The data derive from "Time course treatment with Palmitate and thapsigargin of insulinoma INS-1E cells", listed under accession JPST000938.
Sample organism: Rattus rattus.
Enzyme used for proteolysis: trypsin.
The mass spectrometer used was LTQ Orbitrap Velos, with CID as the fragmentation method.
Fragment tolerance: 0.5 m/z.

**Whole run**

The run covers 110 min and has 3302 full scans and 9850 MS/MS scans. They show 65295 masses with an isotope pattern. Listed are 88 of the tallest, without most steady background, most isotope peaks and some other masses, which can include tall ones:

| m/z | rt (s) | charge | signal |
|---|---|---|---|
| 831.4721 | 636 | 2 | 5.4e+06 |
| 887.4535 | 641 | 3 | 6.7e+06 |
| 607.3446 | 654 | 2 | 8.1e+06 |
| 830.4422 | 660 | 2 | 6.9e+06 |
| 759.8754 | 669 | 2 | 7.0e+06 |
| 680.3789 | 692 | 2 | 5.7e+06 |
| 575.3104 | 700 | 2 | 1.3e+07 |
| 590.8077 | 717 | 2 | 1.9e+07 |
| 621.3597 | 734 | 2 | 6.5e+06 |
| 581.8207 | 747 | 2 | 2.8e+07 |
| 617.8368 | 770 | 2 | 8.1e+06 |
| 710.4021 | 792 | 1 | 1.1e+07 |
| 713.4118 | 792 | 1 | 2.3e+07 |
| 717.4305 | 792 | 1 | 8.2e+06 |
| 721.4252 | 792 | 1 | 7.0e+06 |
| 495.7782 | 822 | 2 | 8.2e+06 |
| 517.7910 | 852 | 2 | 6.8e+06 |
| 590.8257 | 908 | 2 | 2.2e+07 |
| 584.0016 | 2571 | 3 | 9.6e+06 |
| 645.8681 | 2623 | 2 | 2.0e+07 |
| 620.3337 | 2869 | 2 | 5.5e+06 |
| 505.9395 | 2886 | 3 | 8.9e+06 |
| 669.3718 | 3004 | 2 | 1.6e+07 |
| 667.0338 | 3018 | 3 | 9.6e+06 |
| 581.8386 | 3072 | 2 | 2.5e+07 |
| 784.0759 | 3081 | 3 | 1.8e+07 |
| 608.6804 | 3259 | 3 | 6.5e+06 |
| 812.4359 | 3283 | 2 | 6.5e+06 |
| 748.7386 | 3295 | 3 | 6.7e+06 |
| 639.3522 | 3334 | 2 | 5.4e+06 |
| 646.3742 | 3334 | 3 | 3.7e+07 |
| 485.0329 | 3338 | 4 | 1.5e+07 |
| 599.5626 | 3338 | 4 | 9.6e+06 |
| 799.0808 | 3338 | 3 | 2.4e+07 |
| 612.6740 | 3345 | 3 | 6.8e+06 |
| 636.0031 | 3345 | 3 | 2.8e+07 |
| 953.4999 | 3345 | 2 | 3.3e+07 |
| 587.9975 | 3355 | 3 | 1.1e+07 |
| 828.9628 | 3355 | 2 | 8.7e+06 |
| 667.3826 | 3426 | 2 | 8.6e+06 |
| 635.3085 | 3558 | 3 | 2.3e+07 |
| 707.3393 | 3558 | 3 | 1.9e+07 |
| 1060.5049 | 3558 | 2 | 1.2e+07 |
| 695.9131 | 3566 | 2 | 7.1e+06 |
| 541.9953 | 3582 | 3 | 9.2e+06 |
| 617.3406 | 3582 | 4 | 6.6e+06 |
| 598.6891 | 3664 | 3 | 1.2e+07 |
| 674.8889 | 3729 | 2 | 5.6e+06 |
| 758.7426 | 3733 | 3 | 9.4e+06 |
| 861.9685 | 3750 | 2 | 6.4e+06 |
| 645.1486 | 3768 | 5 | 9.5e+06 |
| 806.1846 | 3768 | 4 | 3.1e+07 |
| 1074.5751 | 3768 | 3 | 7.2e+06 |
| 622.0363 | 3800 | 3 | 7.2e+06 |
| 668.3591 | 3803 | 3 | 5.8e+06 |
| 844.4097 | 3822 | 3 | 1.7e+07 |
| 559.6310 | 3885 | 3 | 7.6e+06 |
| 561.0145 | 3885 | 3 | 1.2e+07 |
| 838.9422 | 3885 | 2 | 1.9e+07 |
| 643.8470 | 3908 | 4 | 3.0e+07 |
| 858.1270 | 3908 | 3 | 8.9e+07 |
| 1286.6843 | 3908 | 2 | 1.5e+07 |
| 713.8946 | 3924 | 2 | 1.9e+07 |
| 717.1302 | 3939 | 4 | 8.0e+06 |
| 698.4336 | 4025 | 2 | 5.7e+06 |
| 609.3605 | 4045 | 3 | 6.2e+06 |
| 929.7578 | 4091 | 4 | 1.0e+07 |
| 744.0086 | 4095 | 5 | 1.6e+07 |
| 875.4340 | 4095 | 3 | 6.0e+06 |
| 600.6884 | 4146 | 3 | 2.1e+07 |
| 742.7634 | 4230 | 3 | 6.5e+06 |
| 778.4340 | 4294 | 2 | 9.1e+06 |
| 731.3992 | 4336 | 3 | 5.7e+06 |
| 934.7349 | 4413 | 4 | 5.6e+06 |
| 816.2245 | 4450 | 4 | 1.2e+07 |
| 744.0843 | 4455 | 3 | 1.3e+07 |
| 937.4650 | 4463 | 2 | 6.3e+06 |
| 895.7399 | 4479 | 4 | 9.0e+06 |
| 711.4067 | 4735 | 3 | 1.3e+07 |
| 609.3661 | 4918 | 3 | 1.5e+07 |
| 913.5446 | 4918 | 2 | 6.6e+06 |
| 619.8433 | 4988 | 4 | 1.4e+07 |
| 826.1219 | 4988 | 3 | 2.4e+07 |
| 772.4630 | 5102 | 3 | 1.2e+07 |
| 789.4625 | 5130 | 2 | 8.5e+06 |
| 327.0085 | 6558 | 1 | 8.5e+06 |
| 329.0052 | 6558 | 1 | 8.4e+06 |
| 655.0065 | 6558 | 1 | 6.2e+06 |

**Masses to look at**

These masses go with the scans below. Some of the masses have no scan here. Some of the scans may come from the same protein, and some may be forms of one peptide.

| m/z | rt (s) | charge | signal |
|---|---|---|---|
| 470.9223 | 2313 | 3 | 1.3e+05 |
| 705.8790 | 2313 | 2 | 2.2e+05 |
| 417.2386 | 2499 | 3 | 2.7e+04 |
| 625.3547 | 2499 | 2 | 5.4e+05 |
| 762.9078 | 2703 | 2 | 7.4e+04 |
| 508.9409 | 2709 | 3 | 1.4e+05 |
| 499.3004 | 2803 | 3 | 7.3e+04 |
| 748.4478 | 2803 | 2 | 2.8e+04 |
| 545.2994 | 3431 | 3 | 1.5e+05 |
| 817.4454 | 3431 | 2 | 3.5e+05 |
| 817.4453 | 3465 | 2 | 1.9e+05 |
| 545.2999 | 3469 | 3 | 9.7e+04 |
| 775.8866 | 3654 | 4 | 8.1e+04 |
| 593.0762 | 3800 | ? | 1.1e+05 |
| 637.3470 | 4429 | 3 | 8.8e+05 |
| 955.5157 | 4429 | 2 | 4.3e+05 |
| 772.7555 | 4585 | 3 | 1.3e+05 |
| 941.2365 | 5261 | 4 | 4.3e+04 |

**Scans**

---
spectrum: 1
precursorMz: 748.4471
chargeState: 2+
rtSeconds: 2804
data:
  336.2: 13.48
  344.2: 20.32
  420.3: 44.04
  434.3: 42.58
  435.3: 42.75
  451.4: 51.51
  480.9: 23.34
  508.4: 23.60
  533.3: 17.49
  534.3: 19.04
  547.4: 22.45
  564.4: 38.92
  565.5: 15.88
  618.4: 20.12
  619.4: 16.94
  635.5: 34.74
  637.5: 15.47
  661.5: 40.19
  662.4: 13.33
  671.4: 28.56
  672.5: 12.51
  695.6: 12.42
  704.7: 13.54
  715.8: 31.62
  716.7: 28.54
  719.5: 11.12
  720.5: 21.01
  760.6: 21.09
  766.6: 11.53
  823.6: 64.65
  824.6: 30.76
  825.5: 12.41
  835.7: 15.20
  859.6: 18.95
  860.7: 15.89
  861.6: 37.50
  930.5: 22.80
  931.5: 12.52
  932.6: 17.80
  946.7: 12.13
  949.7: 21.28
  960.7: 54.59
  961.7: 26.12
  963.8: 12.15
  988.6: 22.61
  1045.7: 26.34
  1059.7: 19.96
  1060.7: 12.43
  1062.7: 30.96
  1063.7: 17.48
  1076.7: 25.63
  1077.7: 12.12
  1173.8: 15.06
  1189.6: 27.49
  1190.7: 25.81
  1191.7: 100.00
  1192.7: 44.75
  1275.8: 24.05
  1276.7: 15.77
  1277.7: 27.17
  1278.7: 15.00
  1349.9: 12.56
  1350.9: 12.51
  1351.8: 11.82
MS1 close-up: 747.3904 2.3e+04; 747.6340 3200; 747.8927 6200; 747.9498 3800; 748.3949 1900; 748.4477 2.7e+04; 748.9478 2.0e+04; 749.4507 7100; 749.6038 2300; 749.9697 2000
Match: [iTRAQ8plex]-DIQVVEGK[iTRAQ8plex]
Posterior probability: 99%
Annotation: 451.4 = y1, 508.4 = y2, 637.5 = y3, 835.7 = y5, 963.8 = y6, 1076.7 = y7, 420.3 = b1, 533.3 = b2, 661.5 = b3, 760.6 = b4, 859.6 = b5, 988.6 = b6, 1045.7 = b7, 434.3 = y1-17, 719.5 = y4-17, 1059.7 = y7-17, 662.4 = b3 isotope, 1060.7 = y7-17 isotope, 1077.7 = y7 isotope

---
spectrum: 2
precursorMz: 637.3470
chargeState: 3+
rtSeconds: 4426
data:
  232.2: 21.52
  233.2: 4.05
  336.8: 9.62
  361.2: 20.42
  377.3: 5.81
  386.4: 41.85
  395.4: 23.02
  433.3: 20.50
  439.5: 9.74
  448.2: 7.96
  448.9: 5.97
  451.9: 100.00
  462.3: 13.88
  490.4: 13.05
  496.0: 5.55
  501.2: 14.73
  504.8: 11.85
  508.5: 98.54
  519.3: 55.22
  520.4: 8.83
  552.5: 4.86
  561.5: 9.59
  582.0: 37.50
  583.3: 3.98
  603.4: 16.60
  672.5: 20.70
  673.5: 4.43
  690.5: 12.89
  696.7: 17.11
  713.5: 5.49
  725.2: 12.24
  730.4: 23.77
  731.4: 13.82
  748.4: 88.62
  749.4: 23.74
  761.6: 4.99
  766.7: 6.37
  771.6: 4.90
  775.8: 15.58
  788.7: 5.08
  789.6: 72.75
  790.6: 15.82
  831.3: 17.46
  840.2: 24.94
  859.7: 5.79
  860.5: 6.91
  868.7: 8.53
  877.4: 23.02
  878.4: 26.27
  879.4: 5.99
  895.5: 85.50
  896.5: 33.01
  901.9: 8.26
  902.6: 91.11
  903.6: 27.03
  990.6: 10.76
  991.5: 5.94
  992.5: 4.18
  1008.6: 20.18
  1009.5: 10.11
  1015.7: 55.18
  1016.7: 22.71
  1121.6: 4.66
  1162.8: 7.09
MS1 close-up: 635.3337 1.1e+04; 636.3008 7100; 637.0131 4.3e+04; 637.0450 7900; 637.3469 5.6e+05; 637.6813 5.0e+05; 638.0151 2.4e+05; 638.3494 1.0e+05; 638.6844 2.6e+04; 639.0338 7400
Match: [iTRAQ8plex]-QGLSVLLFNDGTEGR
Posterior probability: 99%
Annotation: 232.2 = y2, 361.2 = y3, 462.3 = y4, 519.3 = y5, 748.4 = y7, 895.5 = y8, 448.2 = y8(2+), 1008.6 = y9, 504.8 = y9(2+), 1121.6 = y10, 561.5 = y10(2+), 433.3 = b1, 490.4 = b2, 603.4 = b3, 690.5 = b4, 789.6 = b5, 902.6 = b6, 451.9 = b6(2+), 1015.7 = b7, 508.5 = b7(2+), 1162.8 = b8, 582.0 = b8(2+), 696.7 = b10(2+), 725.2 = b11(2+), 775.8 = b12(2+), 840.2 = b13(2+), 868.7 = b14(2+), 501.2 = y5-18, 877.4 = y8-18, 878.4 = y8-17, 496.0 = y9-18(2+), 552.5 = y10-18(2+), 672.5 = b4-18, 771.6 = b5-18, 859.7 = b14-18(2+), 761.6 = a5, 730.4 = y14-18(2+) or y7-18, 520.4 = y5 isotope, 749.4 = y7 isotope, 790.6 = b5 isotope, 879.4 = y8-17 isotope, 896.5 = y8 isotope, 903.6 = b6 isotope, 1009.5 = y9 isotope, 1016.7 = b7 isotope

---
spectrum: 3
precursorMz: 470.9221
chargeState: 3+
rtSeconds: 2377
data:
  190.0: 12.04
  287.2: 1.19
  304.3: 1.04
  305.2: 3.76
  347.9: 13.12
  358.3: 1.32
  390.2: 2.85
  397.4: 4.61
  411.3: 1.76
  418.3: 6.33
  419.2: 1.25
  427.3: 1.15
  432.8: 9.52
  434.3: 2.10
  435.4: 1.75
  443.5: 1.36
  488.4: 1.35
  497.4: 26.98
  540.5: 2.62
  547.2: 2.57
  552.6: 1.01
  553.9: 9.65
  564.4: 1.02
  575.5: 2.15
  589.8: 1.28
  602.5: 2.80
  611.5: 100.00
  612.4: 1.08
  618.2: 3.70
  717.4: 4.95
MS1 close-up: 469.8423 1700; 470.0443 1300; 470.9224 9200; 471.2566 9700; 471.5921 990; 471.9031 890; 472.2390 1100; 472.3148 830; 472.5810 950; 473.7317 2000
Match: [Acetyl]-M[Oxidation]DLEAVSK[iTRAQ8plex]R
Posterior probability: 99%
Annotation: 347.9 = y3(2+), 397.4 = y4(2+), 432.8 = y5(2+), 497.4 = y6(2+), 553.9 = y7(2+), 611.5 = y8(2+), 190.0 = b1, 305.2 = b2, 418.3 = b3, 547.2 = b4, 618.2 = b5, 717.4 = b6, 602.5 = y8-18(2+), 390.2 = a3, 419.2 = b3 isotope

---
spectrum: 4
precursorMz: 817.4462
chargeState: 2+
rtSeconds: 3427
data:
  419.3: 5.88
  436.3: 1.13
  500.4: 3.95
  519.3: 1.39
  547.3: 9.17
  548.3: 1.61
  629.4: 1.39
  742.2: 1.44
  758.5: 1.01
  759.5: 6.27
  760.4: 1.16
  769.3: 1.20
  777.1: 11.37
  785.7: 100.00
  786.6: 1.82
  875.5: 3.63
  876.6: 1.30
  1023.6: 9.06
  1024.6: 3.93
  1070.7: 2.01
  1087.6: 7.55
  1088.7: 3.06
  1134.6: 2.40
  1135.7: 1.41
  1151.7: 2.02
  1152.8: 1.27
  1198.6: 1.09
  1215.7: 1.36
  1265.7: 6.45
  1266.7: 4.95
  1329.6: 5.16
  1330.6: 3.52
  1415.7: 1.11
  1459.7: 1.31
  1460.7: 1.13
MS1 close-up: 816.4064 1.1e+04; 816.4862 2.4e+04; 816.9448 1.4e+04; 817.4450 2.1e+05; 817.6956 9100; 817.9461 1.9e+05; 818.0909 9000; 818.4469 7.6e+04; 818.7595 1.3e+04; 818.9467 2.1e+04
Match: [iTRAQ8plex]-NQPDM[Oxidation]VELLVR
Posterior probability: 99%
Annotation: 500.4 = y4, 875.5 = y7, 1087.6 = y9, 419.3 = b1, 547.3 = b2, 759.5 = b4, 1134.6 = b7, 1070.7 = y9-17, 519.3 = a2, 548.3 = b2 isotope, 760.4 = b4 isotope, 876.6 = y7 isotope, 1088.7 = y9 isotope, 1135.7 = b7 isotope

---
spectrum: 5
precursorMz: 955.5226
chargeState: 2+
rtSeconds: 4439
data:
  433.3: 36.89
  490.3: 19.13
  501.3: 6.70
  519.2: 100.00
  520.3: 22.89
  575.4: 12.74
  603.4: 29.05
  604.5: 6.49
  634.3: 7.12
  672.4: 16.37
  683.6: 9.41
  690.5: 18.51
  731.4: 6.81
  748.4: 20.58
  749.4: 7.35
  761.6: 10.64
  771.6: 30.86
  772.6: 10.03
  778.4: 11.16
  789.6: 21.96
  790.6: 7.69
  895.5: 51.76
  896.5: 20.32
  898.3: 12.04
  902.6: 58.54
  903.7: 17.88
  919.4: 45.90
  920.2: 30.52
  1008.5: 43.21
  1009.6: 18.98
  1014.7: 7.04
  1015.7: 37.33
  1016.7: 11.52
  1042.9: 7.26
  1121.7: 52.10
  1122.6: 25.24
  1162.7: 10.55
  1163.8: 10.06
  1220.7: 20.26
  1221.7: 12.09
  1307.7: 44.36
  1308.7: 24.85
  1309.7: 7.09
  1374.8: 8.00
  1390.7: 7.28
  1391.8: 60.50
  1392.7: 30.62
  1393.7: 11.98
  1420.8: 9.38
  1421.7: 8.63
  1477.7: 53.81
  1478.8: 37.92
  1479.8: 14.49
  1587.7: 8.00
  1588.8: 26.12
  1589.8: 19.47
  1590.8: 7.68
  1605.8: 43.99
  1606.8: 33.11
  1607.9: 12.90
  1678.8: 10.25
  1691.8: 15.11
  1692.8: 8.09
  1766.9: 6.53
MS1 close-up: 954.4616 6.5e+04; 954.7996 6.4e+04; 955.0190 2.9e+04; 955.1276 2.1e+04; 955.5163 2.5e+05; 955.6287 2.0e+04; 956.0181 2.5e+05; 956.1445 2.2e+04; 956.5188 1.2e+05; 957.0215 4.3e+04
The same neutral mass as scan 2, in a different charge state and at about the same time. Shared peaks include that scan's b6, b7, b8, y5, y7, y8, y9 and y10.
Match: [iTRAQ8plex]-QGLSVLLFNDGTEGR
Posterior probability: 90%
Annotation: 519.2 = y5, 634.3 = y6, 748.4 = y7, 895.5 = y8, 1008.5 = y9, 1121.7 = y10, 1220.7 = y11, 1307.7 = y12, 1420.8 = y13, 1477.7 = y14, 433.3 = b1, 490.3 = b2, 603.4 = b3, 690.5 = b4, 789.6 = b5, 902.6 = b6, 1015.7 = b7, 1162.7 = b8, 1391.8 = b10, 1678.8 = b13, 501.3 = y5-18, 731.4 = y7-17, 672.4 = b4-18, 771.6 = b5-18, 1374.8 = b10-17, 575.4 = a3, 761.6 = a5, 520.3 = y5 isotope, 604.5 = b3 isotope, 749.4 = y7 isotope, 790.6 = b5 isotope, 896.5 = y8 isotope, 903.7 = b6 isotope, 1009.6 = y9 isotope, 1016.7 = b7 isotope, 1122.6 = y10 isotope, 1221.7 = y11 isotope, 1308.7 = y12 isotope, 1392.7 = b10 isotope, 1421.7 = y13 isotope, 1478.8 = y14 isotope

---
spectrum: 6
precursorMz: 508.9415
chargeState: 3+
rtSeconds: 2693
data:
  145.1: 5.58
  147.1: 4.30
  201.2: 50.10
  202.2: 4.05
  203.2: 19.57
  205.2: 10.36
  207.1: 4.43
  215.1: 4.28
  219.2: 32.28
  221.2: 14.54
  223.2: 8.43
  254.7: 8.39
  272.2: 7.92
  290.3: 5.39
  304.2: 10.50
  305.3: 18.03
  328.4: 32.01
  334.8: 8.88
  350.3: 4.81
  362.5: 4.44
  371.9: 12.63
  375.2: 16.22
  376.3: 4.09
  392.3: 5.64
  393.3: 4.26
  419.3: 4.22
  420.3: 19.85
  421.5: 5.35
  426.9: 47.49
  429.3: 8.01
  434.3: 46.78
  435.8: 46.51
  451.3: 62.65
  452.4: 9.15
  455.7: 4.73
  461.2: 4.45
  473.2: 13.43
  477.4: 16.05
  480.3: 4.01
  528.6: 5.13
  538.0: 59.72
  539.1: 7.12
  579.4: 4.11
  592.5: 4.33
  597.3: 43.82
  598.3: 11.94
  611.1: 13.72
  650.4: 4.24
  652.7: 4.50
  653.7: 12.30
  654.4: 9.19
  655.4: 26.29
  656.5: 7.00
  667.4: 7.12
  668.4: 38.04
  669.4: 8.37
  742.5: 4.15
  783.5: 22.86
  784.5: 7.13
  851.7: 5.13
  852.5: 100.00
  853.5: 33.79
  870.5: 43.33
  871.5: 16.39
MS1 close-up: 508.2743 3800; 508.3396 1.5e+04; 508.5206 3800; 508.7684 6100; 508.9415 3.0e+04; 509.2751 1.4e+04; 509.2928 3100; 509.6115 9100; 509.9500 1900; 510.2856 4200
Match: [iTRAQ8plex]-EYADSFGK[iTRAQ8plex]
Posterior probability: 99%
Annotation: 451.3 = y1, 254.7 = y2(2+), 655.4 = y3, 328.4 = y3(2+), 742.5 = y4, 371.9 = y4(2+), 429.3 = y5(2+), 434.3 = b1, 597.3 = b2, 668.4 = b3, 334.8 = b3(2+), 783.5 = b4, 392.3 = b4(2+), 870.5 = b5, 435.8 = b5(2+), 538.0 = b7(2+), 420.3 = y5-18(2+), 579.4 = b2-18, 650.4 = b3-18, 852.5 = b5-18, 426.9 = b5-18(2+), 452.4 = y1 isotope, 598.3 = b2 isotope, 656.5 = y3 isotope, 669.4 = b3 isotope, 784.5 = b4 isotope, 853.5 = b5-18 isotope, 871.5 = b5 isotope

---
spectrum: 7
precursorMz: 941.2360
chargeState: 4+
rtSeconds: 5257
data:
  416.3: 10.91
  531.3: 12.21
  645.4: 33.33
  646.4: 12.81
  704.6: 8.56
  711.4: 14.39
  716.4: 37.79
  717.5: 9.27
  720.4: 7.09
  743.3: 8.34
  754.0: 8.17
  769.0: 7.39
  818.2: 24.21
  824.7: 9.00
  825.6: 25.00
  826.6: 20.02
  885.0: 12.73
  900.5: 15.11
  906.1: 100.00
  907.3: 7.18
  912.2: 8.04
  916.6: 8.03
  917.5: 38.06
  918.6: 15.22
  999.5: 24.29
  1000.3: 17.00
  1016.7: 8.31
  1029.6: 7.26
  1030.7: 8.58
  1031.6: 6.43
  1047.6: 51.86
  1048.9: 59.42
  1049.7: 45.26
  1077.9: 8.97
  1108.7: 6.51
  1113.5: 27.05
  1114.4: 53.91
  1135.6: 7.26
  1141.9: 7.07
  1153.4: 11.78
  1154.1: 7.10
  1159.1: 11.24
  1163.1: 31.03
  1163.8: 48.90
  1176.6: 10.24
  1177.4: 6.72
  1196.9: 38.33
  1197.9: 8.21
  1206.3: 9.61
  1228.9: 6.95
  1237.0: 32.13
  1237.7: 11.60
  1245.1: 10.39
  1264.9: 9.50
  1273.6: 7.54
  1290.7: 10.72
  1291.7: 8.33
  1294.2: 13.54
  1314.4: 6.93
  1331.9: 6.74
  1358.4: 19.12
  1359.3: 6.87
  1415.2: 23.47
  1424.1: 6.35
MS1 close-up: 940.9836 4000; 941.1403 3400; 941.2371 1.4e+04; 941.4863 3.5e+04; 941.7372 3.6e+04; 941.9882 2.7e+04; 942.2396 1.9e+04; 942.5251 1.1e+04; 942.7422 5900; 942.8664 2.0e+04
Match: [iTRAQ8plex]-VNTLNK[iTRAQ8plex]EVQSEFVEVM[Oxidation]NEIW[Dioxidation]ANDQIR
Posterior probability: 90%
Annotation: 416.3 = y3, 531.3 = y4, 645.4 = y5, 716.4 = y6, 1047.6 = y8, 1176.6 = y9, 1290.7 = y10, 769.0 = y12(2+), 754.0 = b8(2+), 818.2 = b9(2+), 999.5 = b12(2+), 1113.5 = b14(2+), 1163.1 = b15(2+), 1237.0 = b16(2+), 1294.2 = b17(2+), 1358.4 = b18(2+), 1415.2 = b19(2+), 916.6 = y7-18, 1029.6 = y8-18, 1273.6 = y10-17, 1154.1 = b15-18(2+), 1048.9 = y23(3+) or b13(2+), 646.4 = y5 isotope, 717.5 = y6 isotope, 1291.7 = y10 isotope

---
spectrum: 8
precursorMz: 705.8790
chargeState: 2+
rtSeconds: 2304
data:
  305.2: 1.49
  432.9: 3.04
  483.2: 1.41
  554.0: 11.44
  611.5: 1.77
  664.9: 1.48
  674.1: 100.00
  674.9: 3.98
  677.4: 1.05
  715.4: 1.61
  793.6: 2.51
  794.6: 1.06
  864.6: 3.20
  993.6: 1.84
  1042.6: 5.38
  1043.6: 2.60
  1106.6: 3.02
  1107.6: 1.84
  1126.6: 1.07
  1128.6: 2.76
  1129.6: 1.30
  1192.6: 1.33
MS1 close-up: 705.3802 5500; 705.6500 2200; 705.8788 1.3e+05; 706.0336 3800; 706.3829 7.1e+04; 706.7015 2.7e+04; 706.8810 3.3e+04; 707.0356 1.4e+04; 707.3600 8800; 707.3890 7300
Same neutral mass as scan 3, in a different charge state. Shared peaks include scan 3's b2, y5(2+) and y7(2+).
Match: [Acetyl]-M[Oxidation]DLEAVSK[iTRAQ8plex]R
Posterior probability: 90%
Annotation: 793.6 = y4, 864.6 = y5, 432.9 = y5(2+), 1106.6 = y7, 554.0 = y7(2+), 305.2 = b2, 794.6 = y4 isotope, 1107.6 = y7 isotope

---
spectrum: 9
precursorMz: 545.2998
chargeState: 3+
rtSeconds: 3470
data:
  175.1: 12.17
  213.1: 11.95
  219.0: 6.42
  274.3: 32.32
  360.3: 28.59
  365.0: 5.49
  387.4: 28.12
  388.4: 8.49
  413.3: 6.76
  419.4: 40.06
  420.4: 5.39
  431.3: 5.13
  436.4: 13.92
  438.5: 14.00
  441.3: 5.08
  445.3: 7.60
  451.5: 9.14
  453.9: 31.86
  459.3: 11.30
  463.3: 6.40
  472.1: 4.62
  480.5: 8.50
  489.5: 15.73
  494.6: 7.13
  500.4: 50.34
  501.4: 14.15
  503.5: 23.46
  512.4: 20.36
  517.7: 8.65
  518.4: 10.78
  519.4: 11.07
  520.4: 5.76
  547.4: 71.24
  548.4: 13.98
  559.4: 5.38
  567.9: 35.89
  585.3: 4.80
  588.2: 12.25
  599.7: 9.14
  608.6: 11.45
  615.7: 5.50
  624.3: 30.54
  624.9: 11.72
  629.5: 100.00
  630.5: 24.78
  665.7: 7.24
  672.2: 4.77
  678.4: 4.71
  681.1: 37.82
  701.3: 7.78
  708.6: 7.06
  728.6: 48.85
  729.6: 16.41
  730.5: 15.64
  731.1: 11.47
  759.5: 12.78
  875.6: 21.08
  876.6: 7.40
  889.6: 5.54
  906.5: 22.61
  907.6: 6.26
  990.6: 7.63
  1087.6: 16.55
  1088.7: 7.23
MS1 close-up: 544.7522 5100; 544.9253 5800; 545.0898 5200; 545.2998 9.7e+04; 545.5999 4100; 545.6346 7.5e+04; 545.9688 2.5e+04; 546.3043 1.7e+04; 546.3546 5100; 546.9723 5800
The same neutral mass as scan 4, at another charge. Recurring here: scan 4's b1, b2, b4, y4, y7 and y9.
Match: [iTRAQ8plex]-NQPDM[Oxidation]VELLVR
Posterior probability: 99%
Annotation: 175.1 = y1, 274.3 = y2, 387.4 = y3, 500.4 = y4, 629.5 = y5, 728.6 = y6, 365.0 = y6(2+), 875.6 = y7, 438.5 = y7(2+), 990.6 = y8, 1087.6 = y9, 608.6 = y10(2+), 419.4 = b1, 547.4 = b2, 759.5 = b4, 906.5 = b5, 453.9 = b5(2+), 503.5 = b6(2+), 567.9 = b7(2+), 624.3 = b8(2+), 681.1 = b9(2+), 889.6 = b5-17, 519.4 = a2, 388.4 = y3 isotope, 420.4 = b1 isotope, 501.4 = y4 isotope, 548.4 = b2 isotope, 630.5 = y5 isotope, 729.6 = y6 isotope, 876.6 = y7 isotope, 907.6 = b5 isotope, 1088.7 = y9 isotope

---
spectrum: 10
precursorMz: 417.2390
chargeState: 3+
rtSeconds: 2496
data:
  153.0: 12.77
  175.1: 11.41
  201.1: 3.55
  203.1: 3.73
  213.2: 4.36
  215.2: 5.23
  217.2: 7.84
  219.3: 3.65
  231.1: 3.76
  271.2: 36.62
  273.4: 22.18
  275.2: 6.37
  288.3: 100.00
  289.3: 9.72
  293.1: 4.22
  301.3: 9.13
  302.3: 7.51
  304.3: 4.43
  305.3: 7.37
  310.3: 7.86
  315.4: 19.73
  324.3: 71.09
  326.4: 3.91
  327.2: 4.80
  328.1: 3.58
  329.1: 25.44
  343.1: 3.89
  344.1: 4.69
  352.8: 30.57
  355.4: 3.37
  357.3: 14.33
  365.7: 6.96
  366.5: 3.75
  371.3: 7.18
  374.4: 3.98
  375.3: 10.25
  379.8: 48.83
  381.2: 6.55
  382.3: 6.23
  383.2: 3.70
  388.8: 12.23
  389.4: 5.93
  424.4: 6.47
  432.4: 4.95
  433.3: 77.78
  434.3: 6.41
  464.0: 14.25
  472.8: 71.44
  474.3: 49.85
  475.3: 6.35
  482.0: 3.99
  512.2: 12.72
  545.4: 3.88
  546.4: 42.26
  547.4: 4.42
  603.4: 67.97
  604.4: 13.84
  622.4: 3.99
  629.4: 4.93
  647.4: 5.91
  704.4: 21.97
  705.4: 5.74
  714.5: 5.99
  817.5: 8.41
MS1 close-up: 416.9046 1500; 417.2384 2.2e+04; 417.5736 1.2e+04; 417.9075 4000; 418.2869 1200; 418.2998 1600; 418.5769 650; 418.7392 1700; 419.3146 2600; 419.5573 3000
Match: [iTRAQ8plex]-QLTEADLR
Posterior probability: 99%
Annotation: 175.1 = y1, 288.3 = y2, 474.3 = y4, 603.4 = y5, 704.4 = y6, 352.8 = y6(2+), 817.5 = y7, 433.3 = b1, 546.4 = b2, 647.4 = b3, 324.3 = b3(2+), 388.8 = b4(2+), 271.2 = y2-17, 629.4 = b3-18, 379.8 = b4-18(2+), 472.8 = b6-18(2+), 434.3 = b1 isotope, 475.3 = y4 isotope, 547.4 = b2 isotope, 604.4 = y5 isotope, 705.4 = y6 isotope

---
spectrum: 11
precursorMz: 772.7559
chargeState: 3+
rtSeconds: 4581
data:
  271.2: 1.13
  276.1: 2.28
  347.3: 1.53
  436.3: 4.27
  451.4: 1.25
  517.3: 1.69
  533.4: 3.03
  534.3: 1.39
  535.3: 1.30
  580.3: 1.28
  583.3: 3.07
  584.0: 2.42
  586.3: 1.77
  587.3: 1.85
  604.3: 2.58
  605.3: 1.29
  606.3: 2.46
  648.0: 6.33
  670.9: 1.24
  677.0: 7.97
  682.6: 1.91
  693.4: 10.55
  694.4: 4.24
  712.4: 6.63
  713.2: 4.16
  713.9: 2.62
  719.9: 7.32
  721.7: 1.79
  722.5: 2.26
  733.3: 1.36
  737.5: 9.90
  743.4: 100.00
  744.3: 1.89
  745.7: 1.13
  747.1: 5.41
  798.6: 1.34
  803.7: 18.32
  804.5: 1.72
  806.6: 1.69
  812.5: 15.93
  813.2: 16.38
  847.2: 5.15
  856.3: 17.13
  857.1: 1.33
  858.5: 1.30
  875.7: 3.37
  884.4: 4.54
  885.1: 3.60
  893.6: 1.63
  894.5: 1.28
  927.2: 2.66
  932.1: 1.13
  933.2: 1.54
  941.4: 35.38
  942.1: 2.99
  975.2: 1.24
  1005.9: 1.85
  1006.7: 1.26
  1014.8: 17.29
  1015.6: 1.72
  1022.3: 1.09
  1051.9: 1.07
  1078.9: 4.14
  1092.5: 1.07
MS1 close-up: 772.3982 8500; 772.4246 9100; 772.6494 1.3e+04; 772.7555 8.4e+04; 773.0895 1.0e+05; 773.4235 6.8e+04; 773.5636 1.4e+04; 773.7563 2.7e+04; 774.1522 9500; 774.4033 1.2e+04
Match: [iTRAQ8plex]-K[iTRAQ8plex]LSEVEESISGLM[Oxidation]QAA
Posterior probability: 99%
Annotation: 436.3 = y4, 606.3 = y6, 693.4 = y7, 737.5 = b1, 648.0 = b6(2+), 812.5 = b9(2+), 856.3 = b10(2+), 884.4 = b11(2+), 941.4 = b12(2+), 1014.8 = b13(2+), 1078.9 = b14(2+), 743.4 = b15(3+), 747.1 = b8-18(2+), 803.7 = b9-18(2+), 694.4 = y7 isotope

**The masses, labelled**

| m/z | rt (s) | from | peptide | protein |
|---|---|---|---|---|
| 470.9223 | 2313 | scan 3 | [Acetyl]-M[Oxidation]DLEAVSK[iTRAQ8plex]R | Pgm3 |
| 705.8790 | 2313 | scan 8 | [Acetyl]-M[Oxidation]DLEAVSK[iTRAQ8plex]R | Pgm3 |
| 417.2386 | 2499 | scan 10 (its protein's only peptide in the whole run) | [iTRAQ8plex]-QLTEADLR | Mpp2 (rests on one peptide) |
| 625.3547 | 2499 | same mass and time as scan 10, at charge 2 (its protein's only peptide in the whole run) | [iTRAQ8plex]-QLTEADLR | Mpp2 (rests on one peptide) |
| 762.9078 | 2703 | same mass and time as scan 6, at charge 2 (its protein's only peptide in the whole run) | [iTRAQ8plex]-EYADSFGK[iTRAQ8plex] | Pcyt2 (rests on one peptide) |
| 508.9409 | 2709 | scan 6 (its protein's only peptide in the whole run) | [iTRAQ8plex]-EYADSFGK[iTRAQ8plex] | Pcyt2 (rests on one peptide) |
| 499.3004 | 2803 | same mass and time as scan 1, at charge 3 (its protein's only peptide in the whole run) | [iTRAQ8plex]-DIQVVEGK[iTRAQ8plex] | Nudcd1 (rests on one peptide) |
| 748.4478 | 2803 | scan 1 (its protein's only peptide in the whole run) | [iTRAQ8plex]-DIQVVEGK[iTRAQ8plex] | Nudcd1 (rests on one peptide) |
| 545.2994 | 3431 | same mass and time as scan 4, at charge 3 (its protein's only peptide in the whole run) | [iTRAQ8plex]-NQPDM[Oxidation]VELLVR | Asb6 (rests on one peptide) |
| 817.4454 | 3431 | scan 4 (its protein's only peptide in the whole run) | [iTRAQ8plex]-NQPDM[Oxidation]VELLVR | Asb6 (rests on one peptide) |
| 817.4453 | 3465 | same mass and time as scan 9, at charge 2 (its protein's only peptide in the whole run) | [iTRAQ8plex]-NQPDM[Oxidation]VELLVR | Asb6 (rests on one peptide) |
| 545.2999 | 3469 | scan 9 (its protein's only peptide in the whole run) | [iTRAQ8plex]-NQPDM[Oxidation]VELLVR | Asb6 (rests on one peptide) |
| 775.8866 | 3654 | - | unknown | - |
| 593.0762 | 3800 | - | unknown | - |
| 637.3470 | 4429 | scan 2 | [iTRAQ8plex]-QGLSVLLFNDGTEGR | Pgm3 |
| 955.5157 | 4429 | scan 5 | [iTRAQ8plex]-QGLSVLLFNDGTEGR | Pgm3 |
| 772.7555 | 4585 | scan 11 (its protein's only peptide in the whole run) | [iTRAQ8plex]-K[iTRAQ8plex]LSEVEESISGLM[Oxidation]QAA | COMM domain-containing protein 1 (A6JQ61) (rests on one peptide) |
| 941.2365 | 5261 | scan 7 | [iTRAQ8plex]-VNTLNK[iTRAQ8plex]EVQSEFVEVM[Oxidation]NEIW[Dioxidation]ANDQIR | Hadha |

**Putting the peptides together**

- Scans 2, 3, 5 and 8: 2 peptides of Phosphoacetylglucosamine mutase (Pgm3, A6I1U8, Rattus norvegicus). These scans cover residues 1-9 and 230-244 of its 552 residues.